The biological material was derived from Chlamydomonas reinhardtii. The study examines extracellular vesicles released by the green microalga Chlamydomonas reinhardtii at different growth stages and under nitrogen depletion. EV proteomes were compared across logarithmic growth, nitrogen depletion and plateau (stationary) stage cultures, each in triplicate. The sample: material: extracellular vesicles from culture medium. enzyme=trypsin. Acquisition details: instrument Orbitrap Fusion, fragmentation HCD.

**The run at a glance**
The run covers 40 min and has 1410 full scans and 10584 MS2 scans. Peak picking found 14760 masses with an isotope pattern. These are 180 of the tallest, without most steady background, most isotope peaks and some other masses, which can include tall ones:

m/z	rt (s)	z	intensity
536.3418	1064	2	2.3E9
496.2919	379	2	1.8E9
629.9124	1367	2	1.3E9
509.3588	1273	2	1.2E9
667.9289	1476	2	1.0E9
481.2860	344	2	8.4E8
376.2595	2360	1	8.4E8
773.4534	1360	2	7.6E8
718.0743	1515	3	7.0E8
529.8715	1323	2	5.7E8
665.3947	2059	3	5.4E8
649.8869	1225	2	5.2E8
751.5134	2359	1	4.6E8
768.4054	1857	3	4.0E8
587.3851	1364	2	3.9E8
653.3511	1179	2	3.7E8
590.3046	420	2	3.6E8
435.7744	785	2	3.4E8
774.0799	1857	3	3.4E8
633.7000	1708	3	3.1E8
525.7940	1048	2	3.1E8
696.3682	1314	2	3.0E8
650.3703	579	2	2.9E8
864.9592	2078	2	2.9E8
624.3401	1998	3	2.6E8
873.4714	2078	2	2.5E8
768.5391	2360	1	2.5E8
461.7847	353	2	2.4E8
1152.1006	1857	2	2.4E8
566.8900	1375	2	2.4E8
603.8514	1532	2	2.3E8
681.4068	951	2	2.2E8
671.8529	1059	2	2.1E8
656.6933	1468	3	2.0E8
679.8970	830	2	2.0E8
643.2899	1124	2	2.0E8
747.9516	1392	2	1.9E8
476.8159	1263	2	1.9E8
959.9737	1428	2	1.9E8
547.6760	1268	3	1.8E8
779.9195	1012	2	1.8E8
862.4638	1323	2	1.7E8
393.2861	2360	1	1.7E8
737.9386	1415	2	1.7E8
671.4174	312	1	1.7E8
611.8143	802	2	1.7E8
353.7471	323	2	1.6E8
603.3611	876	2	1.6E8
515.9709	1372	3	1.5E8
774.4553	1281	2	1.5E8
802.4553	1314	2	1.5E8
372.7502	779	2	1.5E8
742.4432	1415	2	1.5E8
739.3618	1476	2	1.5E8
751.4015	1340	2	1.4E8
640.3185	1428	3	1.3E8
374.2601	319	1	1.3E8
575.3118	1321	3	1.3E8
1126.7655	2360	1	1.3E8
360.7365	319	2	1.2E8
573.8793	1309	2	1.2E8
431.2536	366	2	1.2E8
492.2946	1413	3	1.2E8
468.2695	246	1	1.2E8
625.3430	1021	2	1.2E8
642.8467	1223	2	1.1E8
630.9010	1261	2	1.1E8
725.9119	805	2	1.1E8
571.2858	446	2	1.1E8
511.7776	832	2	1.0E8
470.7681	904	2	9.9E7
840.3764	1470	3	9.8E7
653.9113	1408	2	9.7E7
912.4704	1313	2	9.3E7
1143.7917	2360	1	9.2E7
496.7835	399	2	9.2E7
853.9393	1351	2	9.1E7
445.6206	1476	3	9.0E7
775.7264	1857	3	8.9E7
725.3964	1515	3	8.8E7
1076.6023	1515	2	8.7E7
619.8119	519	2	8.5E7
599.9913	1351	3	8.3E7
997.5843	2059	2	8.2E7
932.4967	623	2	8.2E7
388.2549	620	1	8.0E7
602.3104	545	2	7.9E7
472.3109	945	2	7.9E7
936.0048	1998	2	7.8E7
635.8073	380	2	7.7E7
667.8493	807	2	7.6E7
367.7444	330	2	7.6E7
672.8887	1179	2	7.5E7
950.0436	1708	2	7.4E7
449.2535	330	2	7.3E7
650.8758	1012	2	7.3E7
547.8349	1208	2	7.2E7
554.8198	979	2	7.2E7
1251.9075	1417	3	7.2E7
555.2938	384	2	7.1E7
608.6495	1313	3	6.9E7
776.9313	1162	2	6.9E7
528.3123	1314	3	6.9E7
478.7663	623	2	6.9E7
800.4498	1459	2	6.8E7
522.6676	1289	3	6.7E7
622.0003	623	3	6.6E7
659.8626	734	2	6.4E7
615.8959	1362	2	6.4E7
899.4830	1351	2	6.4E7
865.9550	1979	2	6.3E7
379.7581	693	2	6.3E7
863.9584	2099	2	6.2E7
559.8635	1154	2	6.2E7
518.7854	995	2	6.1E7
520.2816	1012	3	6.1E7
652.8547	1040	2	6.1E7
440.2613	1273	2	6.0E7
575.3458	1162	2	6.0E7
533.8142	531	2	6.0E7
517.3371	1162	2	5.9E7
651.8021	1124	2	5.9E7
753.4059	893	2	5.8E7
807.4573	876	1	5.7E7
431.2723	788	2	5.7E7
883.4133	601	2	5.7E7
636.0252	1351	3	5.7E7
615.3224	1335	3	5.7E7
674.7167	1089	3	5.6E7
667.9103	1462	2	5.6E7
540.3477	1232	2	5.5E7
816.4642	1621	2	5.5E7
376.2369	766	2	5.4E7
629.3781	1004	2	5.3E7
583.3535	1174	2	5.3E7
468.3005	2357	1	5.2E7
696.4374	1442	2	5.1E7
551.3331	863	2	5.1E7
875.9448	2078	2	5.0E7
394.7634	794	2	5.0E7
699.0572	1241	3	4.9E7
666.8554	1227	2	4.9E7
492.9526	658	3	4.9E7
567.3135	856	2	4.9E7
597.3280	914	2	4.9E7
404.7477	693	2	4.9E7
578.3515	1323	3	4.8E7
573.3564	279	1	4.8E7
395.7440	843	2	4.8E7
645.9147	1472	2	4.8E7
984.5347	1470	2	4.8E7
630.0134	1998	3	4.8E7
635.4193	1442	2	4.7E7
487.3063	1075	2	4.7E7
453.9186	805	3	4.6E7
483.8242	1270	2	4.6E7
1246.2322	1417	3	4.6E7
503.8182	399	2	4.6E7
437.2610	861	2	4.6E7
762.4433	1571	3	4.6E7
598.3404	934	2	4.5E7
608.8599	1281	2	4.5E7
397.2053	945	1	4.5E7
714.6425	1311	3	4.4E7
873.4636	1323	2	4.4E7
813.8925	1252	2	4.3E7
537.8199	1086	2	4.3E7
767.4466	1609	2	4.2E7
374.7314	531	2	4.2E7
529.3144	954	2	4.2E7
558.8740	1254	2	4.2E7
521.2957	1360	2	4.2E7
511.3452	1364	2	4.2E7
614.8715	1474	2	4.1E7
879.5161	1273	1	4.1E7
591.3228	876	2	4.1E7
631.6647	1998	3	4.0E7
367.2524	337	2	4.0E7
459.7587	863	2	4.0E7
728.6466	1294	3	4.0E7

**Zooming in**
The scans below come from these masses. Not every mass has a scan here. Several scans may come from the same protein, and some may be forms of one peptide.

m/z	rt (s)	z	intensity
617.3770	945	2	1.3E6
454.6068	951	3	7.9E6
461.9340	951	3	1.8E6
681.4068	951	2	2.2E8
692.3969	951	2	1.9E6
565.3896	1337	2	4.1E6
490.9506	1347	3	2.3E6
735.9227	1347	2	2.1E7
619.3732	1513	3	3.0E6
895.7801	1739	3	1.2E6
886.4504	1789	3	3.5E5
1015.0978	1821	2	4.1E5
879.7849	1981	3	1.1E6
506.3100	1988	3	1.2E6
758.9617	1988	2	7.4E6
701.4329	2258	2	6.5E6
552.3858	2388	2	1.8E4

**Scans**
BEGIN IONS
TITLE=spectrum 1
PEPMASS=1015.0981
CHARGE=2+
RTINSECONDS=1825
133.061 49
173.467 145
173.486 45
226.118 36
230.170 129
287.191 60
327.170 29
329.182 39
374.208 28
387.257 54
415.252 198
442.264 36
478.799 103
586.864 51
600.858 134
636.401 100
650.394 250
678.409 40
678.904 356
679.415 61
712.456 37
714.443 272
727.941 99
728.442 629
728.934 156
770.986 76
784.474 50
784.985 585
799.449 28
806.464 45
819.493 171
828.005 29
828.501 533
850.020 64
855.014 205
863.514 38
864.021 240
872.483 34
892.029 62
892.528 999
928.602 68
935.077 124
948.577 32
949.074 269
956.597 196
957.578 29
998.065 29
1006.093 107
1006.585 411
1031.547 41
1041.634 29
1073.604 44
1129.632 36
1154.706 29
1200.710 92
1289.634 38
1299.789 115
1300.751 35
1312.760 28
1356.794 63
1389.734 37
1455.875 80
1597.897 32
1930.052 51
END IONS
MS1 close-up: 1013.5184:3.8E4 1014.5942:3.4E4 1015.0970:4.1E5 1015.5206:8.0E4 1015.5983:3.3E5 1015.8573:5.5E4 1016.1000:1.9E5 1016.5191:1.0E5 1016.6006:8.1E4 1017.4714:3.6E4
Shortlist:
* [+229.1629]-GQPSK[+229.1629]PFVGVLSAGIN - high
Source protein: Maltose/maltodextrin-binding periplasmic protein (malE, P0AEX9, Escherichia coli)
Fragment assignments: y1 (133.061) | y4 (374.208) | y11 (1073.604) | b1 (287.191) | b2 (415.252) | b5 (956.597) | b7 (1200.710) | b8 (1299.789) | b8^2 (650.394) | b9 (1356.794) | b9^2 (678.904) | b10 (1455.875) | b10^2 (728.442) | b11^2 (784.985) | b12^2 (828.501) | b13^2 (864.021) | b14^2 (892.528) | b15^2 (949.074) | b12-H2O^2 (819.493) | b13-H2O^2 (855.014) | a2 (387.257) | a5 (928.602) | precursor-H2O^2 (1006.093) | precursor-NH3^2 (1006.585) | int QP (226.118) | int LSAG (329.182) | whole tag (230.170)

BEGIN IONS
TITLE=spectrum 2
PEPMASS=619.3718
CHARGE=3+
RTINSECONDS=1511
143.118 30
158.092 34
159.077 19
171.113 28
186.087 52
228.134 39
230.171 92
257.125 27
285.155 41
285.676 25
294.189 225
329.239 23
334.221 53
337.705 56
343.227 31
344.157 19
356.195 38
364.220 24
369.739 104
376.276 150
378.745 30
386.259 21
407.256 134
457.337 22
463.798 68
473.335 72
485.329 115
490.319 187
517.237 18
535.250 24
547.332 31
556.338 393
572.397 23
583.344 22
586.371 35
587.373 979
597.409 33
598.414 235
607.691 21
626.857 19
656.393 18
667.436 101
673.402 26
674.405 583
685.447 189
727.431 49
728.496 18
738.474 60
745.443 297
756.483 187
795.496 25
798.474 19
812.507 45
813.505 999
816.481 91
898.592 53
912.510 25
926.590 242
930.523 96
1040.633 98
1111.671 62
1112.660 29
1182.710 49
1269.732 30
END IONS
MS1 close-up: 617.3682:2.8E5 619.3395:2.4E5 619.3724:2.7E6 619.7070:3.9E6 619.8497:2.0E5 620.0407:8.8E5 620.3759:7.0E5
Shortlist:
* [+229.1629]-VGVLSAGINAASPNK[+229.1629] - high
Source protein: Maltose/maltodextrin-binding periplasmic protein (malE, P0AEX9, Escherichia coli)
Fragment assignments: y1 (376.276) | y2 (490.319) | y3 (587.373) | y3^2 (294.189) | y4 (674.405) | y4^2 (337.705) | y5 (745.443) | y6 (816.481) | y7 (930.523) | b1 (329.239) | b2 (386.259) | b3 (485.329) | b4 (598.414) | b5 (685.447) | b6 (756.483) | b7 (813.505) | b8 (926.590) | b9 (1040.633) | b10 (1111.671) | b11 (1182.710) | b12 (1269.732) | y3-NH3^2 (285.676) | y4-H2O (656.393) | y5-H2O (727.431) | y5-H2O^2 (364.220) | y6-H2O (798.474) | y7-H2O (912.510) | b5-H2O (667.436) | b6-H2O (738.474) | b7-H2O (795.496) | a3 (457.337) | a8 (898.592) | int GI-CO (143.118) | int NA-CO (158.092) | int SA (159.077) | int GI (171.113) | int NA (186.087) | int IN (228.134) | int NAA (257.125) | int GIN (285.155) | int NAAS (344.157) | int AGIN (356.195) | whole tag (230.171)

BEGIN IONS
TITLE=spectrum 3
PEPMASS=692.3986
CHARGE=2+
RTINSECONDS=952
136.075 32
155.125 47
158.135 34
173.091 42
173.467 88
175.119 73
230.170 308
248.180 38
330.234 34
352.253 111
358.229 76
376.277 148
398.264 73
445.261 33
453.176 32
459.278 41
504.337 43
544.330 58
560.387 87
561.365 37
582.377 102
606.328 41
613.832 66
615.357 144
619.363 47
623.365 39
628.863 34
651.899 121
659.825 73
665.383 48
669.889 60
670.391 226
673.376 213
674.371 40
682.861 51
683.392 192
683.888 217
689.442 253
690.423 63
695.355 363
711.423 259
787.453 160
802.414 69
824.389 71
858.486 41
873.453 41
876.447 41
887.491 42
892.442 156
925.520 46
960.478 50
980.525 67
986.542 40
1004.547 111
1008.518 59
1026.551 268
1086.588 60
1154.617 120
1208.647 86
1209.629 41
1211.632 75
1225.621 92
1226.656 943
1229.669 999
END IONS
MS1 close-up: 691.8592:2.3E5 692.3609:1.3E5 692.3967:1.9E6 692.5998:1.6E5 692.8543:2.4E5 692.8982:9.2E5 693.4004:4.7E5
Shortlist: unassigned

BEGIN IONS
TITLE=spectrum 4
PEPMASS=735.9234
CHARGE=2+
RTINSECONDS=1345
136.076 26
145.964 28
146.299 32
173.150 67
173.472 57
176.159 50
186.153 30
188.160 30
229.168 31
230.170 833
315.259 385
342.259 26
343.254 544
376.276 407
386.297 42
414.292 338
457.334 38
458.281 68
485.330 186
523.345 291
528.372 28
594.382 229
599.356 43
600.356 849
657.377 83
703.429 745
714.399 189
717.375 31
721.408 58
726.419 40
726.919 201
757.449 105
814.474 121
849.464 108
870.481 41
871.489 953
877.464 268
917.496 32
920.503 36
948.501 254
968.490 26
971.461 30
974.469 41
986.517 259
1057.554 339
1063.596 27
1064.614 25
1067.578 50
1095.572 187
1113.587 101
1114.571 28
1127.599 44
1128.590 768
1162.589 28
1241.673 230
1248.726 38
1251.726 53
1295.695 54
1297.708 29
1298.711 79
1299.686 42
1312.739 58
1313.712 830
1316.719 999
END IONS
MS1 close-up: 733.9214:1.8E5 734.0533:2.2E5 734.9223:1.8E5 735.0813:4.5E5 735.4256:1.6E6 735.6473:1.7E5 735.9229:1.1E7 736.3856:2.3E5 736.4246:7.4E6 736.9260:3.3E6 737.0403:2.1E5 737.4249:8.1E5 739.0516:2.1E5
Shortlist:
* [+229.1629]-IAADGGYAFK[+229.1629] - high
Source protein: Maltose/maltodextrin-binding periplasmic protein (malE, P0AEX9, Escherichia coli)
Fragment assignments: y1 (376.276) | y2 (523.345) | y3 (594.382) | y4 (757.449) | y5 (814.474) | y6 (871.489) | y7 (986.517) | y8 (1057.554) | y9 (1128.590) | b1 (343.254) | b2 (414.292) | b3 (485.330) | b4 (600.356) | b5 (657.377) | b6 (714.399) | b7 (877.464) | b8 (948.501) | b9 (1095.572) | a1 (315.259) | a2 (386.297) | a3 (457.334) | a7 (849.464) | a8 (920.503) | a9 (1067.578) | precursor-H2O^2 (726.919) | immonium Y (136.076) | whole tag (230.170)

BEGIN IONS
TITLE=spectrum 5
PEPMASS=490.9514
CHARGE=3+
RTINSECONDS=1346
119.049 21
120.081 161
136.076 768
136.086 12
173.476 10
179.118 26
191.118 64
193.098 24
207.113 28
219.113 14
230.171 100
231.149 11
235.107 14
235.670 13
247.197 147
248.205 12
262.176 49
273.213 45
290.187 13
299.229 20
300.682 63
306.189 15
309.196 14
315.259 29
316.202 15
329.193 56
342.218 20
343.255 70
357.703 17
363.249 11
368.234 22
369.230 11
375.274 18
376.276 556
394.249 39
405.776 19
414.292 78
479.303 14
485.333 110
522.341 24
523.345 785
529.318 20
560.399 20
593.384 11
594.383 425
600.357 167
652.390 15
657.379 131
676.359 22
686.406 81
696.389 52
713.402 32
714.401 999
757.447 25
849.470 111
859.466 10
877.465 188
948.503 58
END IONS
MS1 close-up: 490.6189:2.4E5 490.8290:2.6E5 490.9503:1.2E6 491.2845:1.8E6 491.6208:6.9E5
Same neutral mass as scan 4, at another charge and at about the same time. Shared peaks include that scan's b5, b6, b7, b8, y1, y2, y3 and y4.
Shortlist:
* [+229.1629]-IAADGGYAFK[+229.1629] - high
Source protein: Maltose/maltodextrin-binding periplasmic protein (malE, P0AEX9, Escherichia coli)
Fragment assignments: y1 (376.276) | y2 (523.345) | y2^2 (262.176) | y3 (594.383) | y4 (757.447) | b1 (343.255) | b2 (414.292) | b3 (485.333) | b4 (600.357) | b5 (657.379) | b6 (714.401) | b7 (877.465) | b8 (948.503) | b6-H2O (696.389) | a1 (315.259) | a6 (686.406) | a7 (849.470) | int AF-CO (191.118) | int YA-CO (207.113) | int AF (219.113) | int YA (235.107) | immonium F (120.081) | immonium Y (136.076) | whole tag (230.171)

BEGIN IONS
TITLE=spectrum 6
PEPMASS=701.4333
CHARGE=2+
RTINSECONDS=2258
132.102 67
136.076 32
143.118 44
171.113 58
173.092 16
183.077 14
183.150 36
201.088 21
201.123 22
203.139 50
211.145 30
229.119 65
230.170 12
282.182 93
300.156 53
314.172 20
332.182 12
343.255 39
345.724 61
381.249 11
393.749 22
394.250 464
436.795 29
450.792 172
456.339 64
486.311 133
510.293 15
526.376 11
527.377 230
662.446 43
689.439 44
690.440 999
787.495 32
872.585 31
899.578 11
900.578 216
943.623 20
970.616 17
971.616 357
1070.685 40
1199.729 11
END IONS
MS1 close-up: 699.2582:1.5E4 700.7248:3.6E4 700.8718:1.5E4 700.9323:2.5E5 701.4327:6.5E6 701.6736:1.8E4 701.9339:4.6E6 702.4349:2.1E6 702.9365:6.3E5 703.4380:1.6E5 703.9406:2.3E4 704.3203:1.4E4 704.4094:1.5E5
Shortlist:
* [+229.1629]-LIAYPIAVEAL - high
Source protein: Maltose/maltodextrin-binding periplasmic protein (malE, P0AEX9, Escherichia coli)
Fragment assignments: y1 (132.102) | y2 (203.139) | y3 (332.182) | b1 (343.255) | b2 (456.339) | b3 (527.377) | b4 (690.440) | b5 (787.495) | b6 (900.578) | b7 (971.616) | b8 (1070.685) | b9 (1199.729) | y3-H2O (314.172) | a4 (662.446) | a6 (872.585) | a7 (943.623) | int AV-CO (143.118) | int AV (171.113) | int EA-CO (173.092) | int EA-H2O (183.077) | int PI-CO (183.150) | int EA (201.088) | int VE-CO (201.123) | int PI (211.145) | int VE (229.119) | int PIA (282.182) | int AVE (300.156) | int PIAV (381.249) | int PIAVE (510.293) | immonium Y (136.076) | whole tag (230.170)

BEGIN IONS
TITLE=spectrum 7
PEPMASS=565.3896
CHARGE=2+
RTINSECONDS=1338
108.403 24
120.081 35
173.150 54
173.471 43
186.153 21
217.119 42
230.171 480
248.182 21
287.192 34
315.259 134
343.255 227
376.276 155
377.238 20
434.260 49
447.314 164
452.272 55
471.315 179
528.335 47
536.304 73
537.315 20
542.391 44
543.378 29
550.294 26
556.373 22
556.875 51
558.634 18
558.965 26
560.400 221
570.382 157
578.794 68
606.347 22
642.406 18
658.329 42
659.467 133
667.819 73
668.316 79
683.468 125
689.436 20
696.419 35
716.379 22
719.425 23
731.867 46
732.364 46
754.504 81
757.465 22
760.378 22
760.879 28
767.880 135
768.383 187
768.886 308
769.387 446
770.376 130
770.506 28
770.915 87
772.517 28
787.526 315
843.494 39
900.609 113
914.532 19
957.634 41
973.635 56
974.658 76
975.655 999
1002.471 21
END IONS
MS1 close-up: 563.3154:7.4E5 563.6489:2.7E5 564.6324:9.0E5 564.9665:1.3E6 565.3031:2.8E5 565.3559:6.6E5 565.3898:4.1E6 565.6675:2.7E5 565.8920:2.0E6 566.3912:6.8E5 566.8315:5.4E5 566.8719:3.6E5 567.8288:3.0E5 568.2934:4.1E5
Shortlist:
* [+229.1629]-LGAVLAK[+229.1629] - very low
* [+229.1629]-LGAVALK[+229.1629] - very low
The peaks leave doubt about the order of one residue pair.
Fragment assignments (first sequence): y1 (376.276) | y2 (447.314) | y3 (560.400) | y4 (659.467) | y6 (787.526) | b1 (343.255) | b3 (471.315) | b4 (570.382) | b5 (683.468) | b6 (754.504) | y3-H2O (542.391) | y6-NH3 (770.506) | a1 (315.259) | precursor-NH3^2 (556.875) | whole tag (230.171)

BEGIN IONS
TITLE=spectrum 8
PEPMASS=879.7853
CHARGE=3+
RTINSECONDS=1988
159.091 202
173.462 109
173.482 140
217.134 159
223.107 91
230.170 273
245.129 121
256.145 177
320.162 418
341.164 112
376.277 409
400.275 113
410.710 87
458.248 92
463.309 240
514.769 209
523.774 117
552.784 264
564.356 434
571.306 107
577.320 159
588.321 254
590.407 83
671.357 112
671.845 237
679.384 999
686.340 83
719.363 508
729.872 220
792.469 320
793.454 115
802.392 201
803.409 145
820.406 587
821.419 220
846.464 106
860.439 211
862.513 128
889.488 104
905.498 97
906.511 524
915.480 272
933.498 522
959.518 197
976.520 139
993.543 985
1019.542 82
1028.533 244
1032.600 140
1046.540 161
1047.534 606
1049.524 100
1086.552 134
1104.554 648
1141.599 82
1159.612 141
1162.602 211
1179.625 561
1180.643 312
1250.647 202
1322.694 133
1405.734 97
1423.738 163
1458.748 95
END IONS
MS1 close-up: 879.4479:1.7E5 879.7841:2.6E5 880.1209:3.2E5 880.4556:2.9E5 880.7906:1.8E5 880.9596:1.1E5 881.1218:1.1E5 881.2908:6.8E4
Shortlist:
* [+229.1629]-GETAMTINGPWAWSNIDTSK[+229.1629] - high
Source protein: Maltose/maltodextrin-binding periplasmic protein (malE, P0AEX9, Escherichia coli)
Fragment assignments: y1 (376.277) | y2 (463.309) | y3 (564.356) | y4 (679.384) | y5 (792.469) | y6 (906.511) | y7 (993.543) | y8 (1179.625) | b4 (588.321) | b5 (719.363) | b6 (820.406) | b7 (933.498) | b8 (1047.534) | b9 (1104.554) | y6-NH3 (889.488) | y7-NH3 (976.520) | y8-NH3 (1162.602) | b6-H2O (802.392) | b7-H2O (915.480) | b9-H2O (1086.552) | a7 (905.498) | a8 (1019.542) | int GPW (341.164) | immonium W (159.091) | whole tag (230.170)

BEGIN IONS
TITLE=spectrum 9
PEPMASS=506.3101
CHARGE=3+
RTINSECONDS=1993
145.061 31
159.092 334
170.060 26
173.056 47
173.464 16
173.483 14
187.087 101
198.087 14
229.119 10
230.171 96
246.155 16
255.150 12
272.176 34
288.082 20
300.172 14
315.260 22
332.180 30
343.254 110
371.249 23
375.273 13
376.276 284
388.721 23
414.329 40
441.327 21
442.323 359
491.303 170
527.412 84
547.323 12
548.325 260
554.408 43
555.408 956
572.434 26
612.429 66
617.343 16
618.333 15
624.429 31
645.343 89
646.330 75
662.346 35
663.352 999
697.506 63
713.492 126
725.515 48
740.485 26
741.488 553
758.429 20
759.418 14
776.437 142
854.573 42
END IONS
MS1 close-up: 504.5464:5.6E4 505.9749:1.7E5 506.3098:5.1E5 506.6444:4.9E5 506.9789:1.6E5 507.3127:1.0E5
Shortlist:
* [+229.1629]-LVIWIN[+0.9840]GDK[+229.1629] - high
Source protein: Maltose/maltodextrin-binding periplasmic protein (malE, P0AEX9, Escherichia coli)
Fragment assignments: y1 (376.276) | y2 (491.303) | y2^2 (246.155) | y3 (548.325) | y4 (663.352) | y4^2 (332.180) | y5 (776.437) | y5^2 (388.721) | b1 (343.254) | b2 (442.323) | b3 (555.408) | b4 (741.488) | b5 (854.573) | y4-H2O (645.343) | y4-NH3 (646.330) | y5-H2O (758.429) | a1 (315.260) | a2 (414.329) | a3 (527.412) | a4 (713.492) | int N[+0.9840]G-CO (145.061) | int N[+0.9840]G (173.056) | int IN[+0.9840] (229.119) | int IW-CO (272.176) | int N[+0.9840]GD (288.082) | int IW (300.172) | immonium W (159.092) | whole tag (230.171)

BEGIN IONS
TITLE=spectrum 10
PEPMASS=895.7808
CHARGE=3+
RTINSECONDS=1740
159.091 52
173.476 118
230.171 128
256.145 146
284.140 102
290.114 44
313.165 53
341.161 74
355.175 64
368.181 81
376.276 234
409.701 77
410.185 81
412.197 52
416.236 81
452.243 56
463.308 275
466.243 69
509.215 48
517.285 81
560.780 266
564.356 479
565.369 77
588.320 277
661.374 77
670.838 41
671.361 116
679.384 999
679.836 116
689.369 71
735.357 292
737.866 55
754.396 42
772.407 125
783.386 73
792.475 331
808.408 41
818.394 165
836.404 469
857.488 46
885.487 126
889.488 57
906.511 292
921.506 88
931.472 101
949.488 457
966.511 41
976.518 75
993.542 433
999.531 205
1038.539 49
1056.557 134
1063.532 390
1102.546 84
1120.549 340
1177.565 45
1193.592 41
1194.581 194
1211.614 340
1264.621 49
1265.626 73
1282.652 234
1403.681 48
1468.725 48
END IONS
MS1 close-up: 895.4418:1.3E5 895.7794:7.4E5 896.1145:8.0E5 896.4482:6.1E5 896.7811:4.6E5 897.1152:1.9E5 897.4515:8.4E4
Against scan 8, the neutral mass is about 47.99 Da heavier. Recurring here: that scan's b4, y1, y2, y3, y4, y5, y6 and y7.
Shortlist:
* [+229.1629]-GETAM[+15.9949]TINGPWAW[+31.9898]SNIDTSK[+229.1629] - fairly high
Source protein: Maltose/maltodextrin-binding periplasmic protein (malE, P0AEX9, Escherichia coli)
Fragment assignments: y1 (376.276) | y2 (463.308) | y3 (564.356) | y4 (679.384) | y5 (792.475) | y6 (906.511) | y7 (993.542) | y8 (1211.614) | y9 (1282.652) | y10 (1468.725) | b2 (416.236) | b3 (517.285) | b4 (588.320) | b5 (735.357) | b6 (836.404) | b7 (949.488) | b8 (1063.532) | b9 (1120.549) | b11 (1403.681) | y4-H2O (661.374) | y6-NH3 (889.488) | y7-NH3 (976.518) | y8-H2O (1193.592) | y8-NH3 (1194.581) | y9-NH3 (1265.626) | b5-CH4SO (671.361) | b6-CH4SO (772.407) | b6-H2O (818.394) | b7-CH4SO (885.487) | b7-H2O (931.472) | b8-CH4SO (999.531) | b9-CH4SO (1056.557) | b9-H2O (1102.546) | a6 (808.408) | int PW-CO (256.145) | int PW (284.140) | int AW[+31.9898] (290.114) | int GPW (341.161) | int PWA (355.175) | int GPWA (412.197) | immonium W (159.091) | whole tag (230.171)

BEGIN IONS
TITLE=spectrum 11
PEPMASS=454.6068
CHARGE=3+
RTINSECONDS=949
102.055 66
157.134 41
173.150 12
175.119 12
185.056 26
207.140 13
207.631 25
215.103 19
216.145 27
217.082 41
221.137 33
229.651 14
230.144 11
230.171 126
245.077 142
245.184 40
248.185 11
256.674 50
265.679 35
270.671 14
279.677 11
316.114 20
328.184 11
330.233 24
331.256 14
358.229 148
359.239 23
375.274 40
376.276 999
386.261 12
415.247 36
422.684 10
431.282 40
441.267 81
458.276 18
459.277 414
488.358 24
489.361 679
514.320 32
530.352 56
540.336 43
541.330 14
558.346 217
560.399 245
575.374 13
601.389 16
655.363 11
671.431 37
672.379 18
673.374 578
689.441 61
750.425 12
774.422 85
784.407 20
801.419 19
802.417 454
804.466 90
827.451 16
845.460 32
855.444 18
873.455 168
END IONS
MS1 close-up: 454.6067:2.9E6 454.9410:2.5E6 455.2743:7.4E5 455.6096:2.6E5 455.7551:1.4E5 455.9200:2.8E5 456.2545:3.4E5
Shortlist:
* [+229.1629]-QTVDEALK[+229.1629] - high
Source protein: Maltose/maltodextrin-binding periplasmic protein (malE, P0AEX9, Escherichia coli)
Fragment assignments: y1 (376.276) | y2 (489.361) | y2^2 (245.184) | y3 (560.399) | y4 (689.441) | y5 (804.466) | b1 (358.229) | b2 (459.277) | b3 (558.346) | b4 (673.374) | b5 (802.417) | b6 (873.455) | y4-H2O (671.431) | b2-H2O (441.267) | b3-H2O (540.336) | b4-H2O (655.363) | b5-H2O (784.407) | b6-H2O (855.444) | a1 (330.233) | a2 (431.282) | a3 (530.352) | a5 (774.422) | a6 (845.460) | int VD (215.103) | int DE-CO (217.082) | int DE (245.077) | int DEA (316.114) | immonium E (102.055) | whole tag (230.171)

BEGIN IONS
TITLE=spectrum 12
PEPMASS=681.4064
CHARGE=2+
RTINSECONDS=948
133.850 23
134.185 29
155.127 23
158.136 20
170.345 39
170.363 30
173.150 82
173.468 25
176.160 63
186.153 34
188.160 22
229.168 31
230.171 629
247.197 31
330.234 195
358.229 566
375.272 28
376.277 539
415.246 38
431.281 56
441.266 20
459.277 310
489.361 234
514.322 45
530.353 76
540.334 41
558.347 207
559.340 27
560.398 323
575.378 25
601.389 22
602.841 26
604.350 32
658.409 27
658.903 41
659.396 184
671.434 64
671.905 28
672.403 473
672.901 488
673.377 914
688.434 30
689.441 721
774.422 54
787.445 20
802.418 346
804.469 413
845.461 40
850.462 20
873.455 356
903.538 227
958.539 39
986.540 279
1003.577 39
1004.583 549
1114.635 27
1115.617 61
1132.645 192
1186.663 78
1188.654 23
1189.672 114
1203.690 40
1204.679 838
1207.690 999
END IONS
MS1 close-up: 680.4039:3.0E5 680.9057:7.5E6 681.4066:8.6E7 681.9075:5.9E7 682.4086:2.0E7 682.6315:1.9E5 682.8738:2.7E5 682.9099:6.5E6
Same neutral mass as scan 11, at another charge and at about the same time. Recurring here: scan 11's b4, b5, b6, y1, y2, y3, y4 and y5.
Shortlist:
* [+229.1629]-QTVDEALK[+229.1629] - high
Source protein: Maltose/maltodextrin-binding periplasmic protein (malE, P0AEX9, Escherichia coli)
Fragment assignments: y1 (376.277) | y2 (489.361) | y3 (560.398) | y4 (689.441) | y5 (804.469) | y6 (903.538) | y7 (1004.583) | b1 (358.229) | b2 (459.277) | b3 (558.347) | b4 (673.377) | b5 (802.418) | b6 (873.455) | b7 (986.540) | y4-H2O (671.434) | y5-NH3 (787.445) | b2-H2O (441.266) | b3-H2O (540.334) | a1 (330.234) | a2 (431.281) | a3 (530.353) | a5 (774.422) | a6 (845.461) | a7 (958.539) | precursor-H2O^2 (672.403) | precursor-NH3^2 (672.901) | whole tag (230.171)

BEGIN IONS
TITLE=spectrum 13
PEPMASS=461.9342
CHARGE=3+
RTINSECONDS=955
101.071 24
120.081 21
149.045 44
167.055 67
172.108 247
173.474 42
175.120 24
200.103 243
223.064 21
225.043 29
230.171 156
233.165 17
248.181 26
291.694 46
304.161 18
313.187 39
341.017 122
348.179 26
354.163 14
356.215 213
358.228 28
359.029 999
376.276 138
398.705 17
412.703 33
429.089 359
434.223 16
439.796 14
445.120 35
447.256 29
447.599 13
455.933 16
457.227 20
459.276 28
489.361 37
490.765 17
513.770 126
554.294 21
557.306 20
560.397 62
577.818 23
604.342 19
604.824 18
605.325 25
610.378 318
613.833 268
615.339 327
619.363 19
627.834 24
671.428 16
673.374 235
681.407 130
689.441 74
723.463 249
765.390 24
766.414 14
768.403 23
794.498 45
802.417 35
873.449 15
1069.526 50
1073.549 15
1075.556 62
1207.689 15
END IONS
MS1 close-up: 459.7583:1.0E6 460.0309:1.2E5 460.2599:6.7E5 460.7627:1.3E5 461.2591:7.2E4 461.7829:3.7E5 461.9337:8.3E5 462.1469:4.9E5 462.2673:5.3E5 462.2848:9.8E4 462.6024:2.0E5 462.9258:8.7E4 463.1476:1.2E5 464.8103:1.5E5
Shortlist:
* [+229.1629]-QTVDEALK[+229.1629] + a sodium ion in place of a proton (+21.982 Da) (site open) - low
Source protein: Maltose/maltodextrin-binding periplasmic protein (malE, P0AEX9, Escherichia coli), if the peptide is right
Fragment assignments: y1 (376.276) | y2 (489.361) | y3 (560.397) | y4^2 (356.215) | b1 (358.228) | b2 (459.276) | b4 (673.374) | precursor-H2O^3 (455.933) | immonium Q (101.071) | whole tag (230.171)

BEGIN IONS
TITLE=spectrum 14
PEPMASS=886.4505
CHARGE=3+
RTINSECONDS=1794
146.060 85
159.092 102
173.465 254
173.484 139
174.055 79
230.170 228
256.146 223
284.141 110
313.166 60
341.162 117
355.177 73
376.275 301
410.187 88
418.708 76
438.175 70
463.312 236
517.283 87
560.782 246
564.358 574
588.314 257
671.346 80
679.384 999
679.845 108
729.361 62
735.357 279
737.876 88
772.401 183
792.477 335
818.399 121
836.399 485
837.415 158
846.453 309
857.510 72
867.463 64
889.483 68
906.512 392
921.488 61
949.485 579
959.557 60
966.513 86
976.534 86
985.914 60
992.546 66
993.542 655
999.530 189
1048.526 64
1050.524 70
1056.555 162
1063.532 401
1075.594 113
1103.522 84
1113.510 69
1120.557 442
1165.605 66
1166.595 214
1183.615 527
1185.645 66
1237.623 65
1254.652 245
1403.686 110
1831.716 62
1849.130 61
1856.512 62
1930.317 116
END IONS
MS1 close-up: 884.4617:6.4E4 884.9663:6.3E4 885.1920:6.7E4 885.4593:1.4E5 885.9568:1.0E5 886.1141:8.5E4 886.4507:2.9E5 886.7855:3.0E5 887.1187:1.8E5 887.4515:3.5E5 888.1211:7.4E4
Compared with scan 8, this peptide measures about 20.00 Da heavier. The peaks in common include scan 8's b4, y1, y2, y3, y4, y5, y6 and y7.
Shortlist:
* [+229.1629]-GETAM[+15.9949]TINGPWAW[+3.9949]SNIDTSK[+229.1629] - fairly high
Source protein: Maltose/maltodextrin-binding periplasmic protein (malE, P0AEX9, Escherichia coli)
Fragment assignments: y1 (376.275) | y2 (463.312) | y3 (564.358) | y4 (679.384) | y5 (792.477) | y6 (906.512) | y7 (993.542) | y8 (1183.615) | y9 (1254.652) | b3 (517.283) | b4 (588.314) | b5 (735.357) | b6 (836.399) | b7 (949.485) | b8 (1063.532) | b9 (1120.557) | b11 (1403.686) | y6-NH3 (889.483) | y8-H2O (1165.605) | y8-NH3 (1166.595) | y9-NH3 (1237.623) | b6-CH4SO (772.401) | b6-H2O (818.399) | b8-CH4SO (999.530) | b9-CH4SO (1056.555) | b9-NH3 (1103.522) | a7 (921.488) | int PW-CO (256.146) | int PW (284.141) | int GPW (341.162) | int PWA (355.177) | immonium W (159.092) | whole tag (230.170)

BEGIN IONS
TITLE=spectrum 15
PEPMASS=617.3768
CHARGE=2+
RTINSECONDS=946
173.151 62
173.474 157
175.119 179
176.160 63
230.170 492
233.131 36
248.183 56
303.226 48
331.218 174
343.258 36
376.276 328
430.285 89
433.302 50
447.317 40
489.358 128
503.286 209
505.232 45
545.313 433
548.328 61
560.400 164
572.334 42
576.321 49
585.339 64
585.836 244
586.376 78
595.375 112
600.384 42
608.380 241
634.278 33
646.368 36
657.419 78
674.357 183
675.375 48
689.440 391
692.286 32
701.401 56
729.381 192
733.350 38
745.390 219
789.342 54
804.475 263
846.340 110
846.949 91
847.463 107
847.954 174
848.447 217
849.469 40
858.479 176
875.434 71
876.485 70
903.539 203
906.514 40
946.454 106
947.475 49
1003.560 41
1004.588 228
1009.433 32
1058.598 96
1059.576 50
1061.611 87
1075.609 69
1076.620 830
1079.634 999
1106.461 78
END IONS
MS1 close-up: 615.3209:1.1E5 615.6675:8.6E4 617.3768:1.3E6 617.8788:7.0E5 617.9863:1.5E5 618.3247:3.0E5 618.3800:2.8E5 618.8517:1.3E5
Relative to scan 12, this peptide measures about 128.06 Da lighter. Recurring here: that scan's y1, y2, y3, y4, y5 and y6. Shifted by that mass: that scan's b2 to 331.218 (b1 here), b3 to 430.285 (b2 here), b4 to 545.313 (b3 here), b5 to 674.357 (b4 here), b6 to 745.390 (b5 here).
Shortlist:
* [+229.1629]-TVDEALK[+229.1629] - high
Source protein: Maltose/maltodextrin-binding periplasmic protein (malE, P0AEX9, Escherichia coli)
Fragment assignments: y1 (376.276) | y2 (489.358) | y3 (560.400) | y4 (689.440) | y5 (804.475) | y6 (903.539) | b1 (331.218) | b2 (430.285) | b3 (545.313) | b4 (674.357) | b5 (745.390) | b6 (858.479) | a1 (303.226) | precursor-H2O^2 (608.380) | whole tag (230.170)

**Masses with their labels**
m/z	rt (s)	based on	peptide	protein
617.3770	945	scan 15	[+229.1629]-TVDEALK[+229.1629]	malE
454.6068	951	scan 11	[+229.1629]-QTVDEALK[+229.1629]	malE
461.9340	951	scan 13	[+229.1629]-QTVDEALK[+229.1629] + a sodium ion in place of a proton (+21.982 Da) (site open) (only a guess)	malE, if the peptide is right
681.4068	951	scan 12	[+229.1629]-QTVDEALK[+229.1629]	malE
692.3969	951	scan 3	no label	-
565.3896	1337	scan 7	[+229.1629]-LGAVLAK[+229.1629] (only a guess)	-
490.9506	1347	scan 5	[+229.1629]-IAADGGYAFK[+229.1629]	malE
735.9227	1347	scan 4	[+229.1629]-IAADGGYAFK[+229.1629]	malE
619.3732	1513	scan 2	[+229.1629]-VGVLSAGINAASPNK[+229.1629]	malE
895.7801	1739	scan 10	[+229.1629]-GETAM[+15.9949]TINGPWAW[+31.9898]SNIDTSK[+229.1629]	malE
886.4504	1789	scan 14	[+229.1629]-GETAM[+15.9949]TINGPWAW[+3.9949]SNIDTSK[+229.1629]	malE
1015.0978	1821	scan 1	[+229.1629]-GQPSK[+229.1629]PFVGVLSAGIN	malE
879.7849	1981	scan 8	[+229.1629]-GETAMTINGPWAWSNIDTSK[+229.1629]	malE
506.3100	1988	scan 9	[+229.1629]-LVIWIN[+0.9840]GDK[+229.1629]	malE
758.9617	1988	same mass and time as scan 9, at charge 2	[+229.1629]-LVIWIN[+0.9840]GDK[+229.1629]	malE
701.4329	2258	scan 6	[+229.1629]-LIAYPIAVEAL	malE
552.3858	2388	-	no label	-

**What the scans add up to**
- Scans 1, 2, 4, 5, 6, 8, 9, 10, 11, 12, 14 and 15: 8 peptides of Maltose/maltodextrin-binding periplasmic protein (malE, P0AEX9, Escherichia coli). These scans cover residues 33-41, 129-139, 187-196, 246-265, 278-299 and 381-388 of its 396 residues. Scan 13 may belong here too.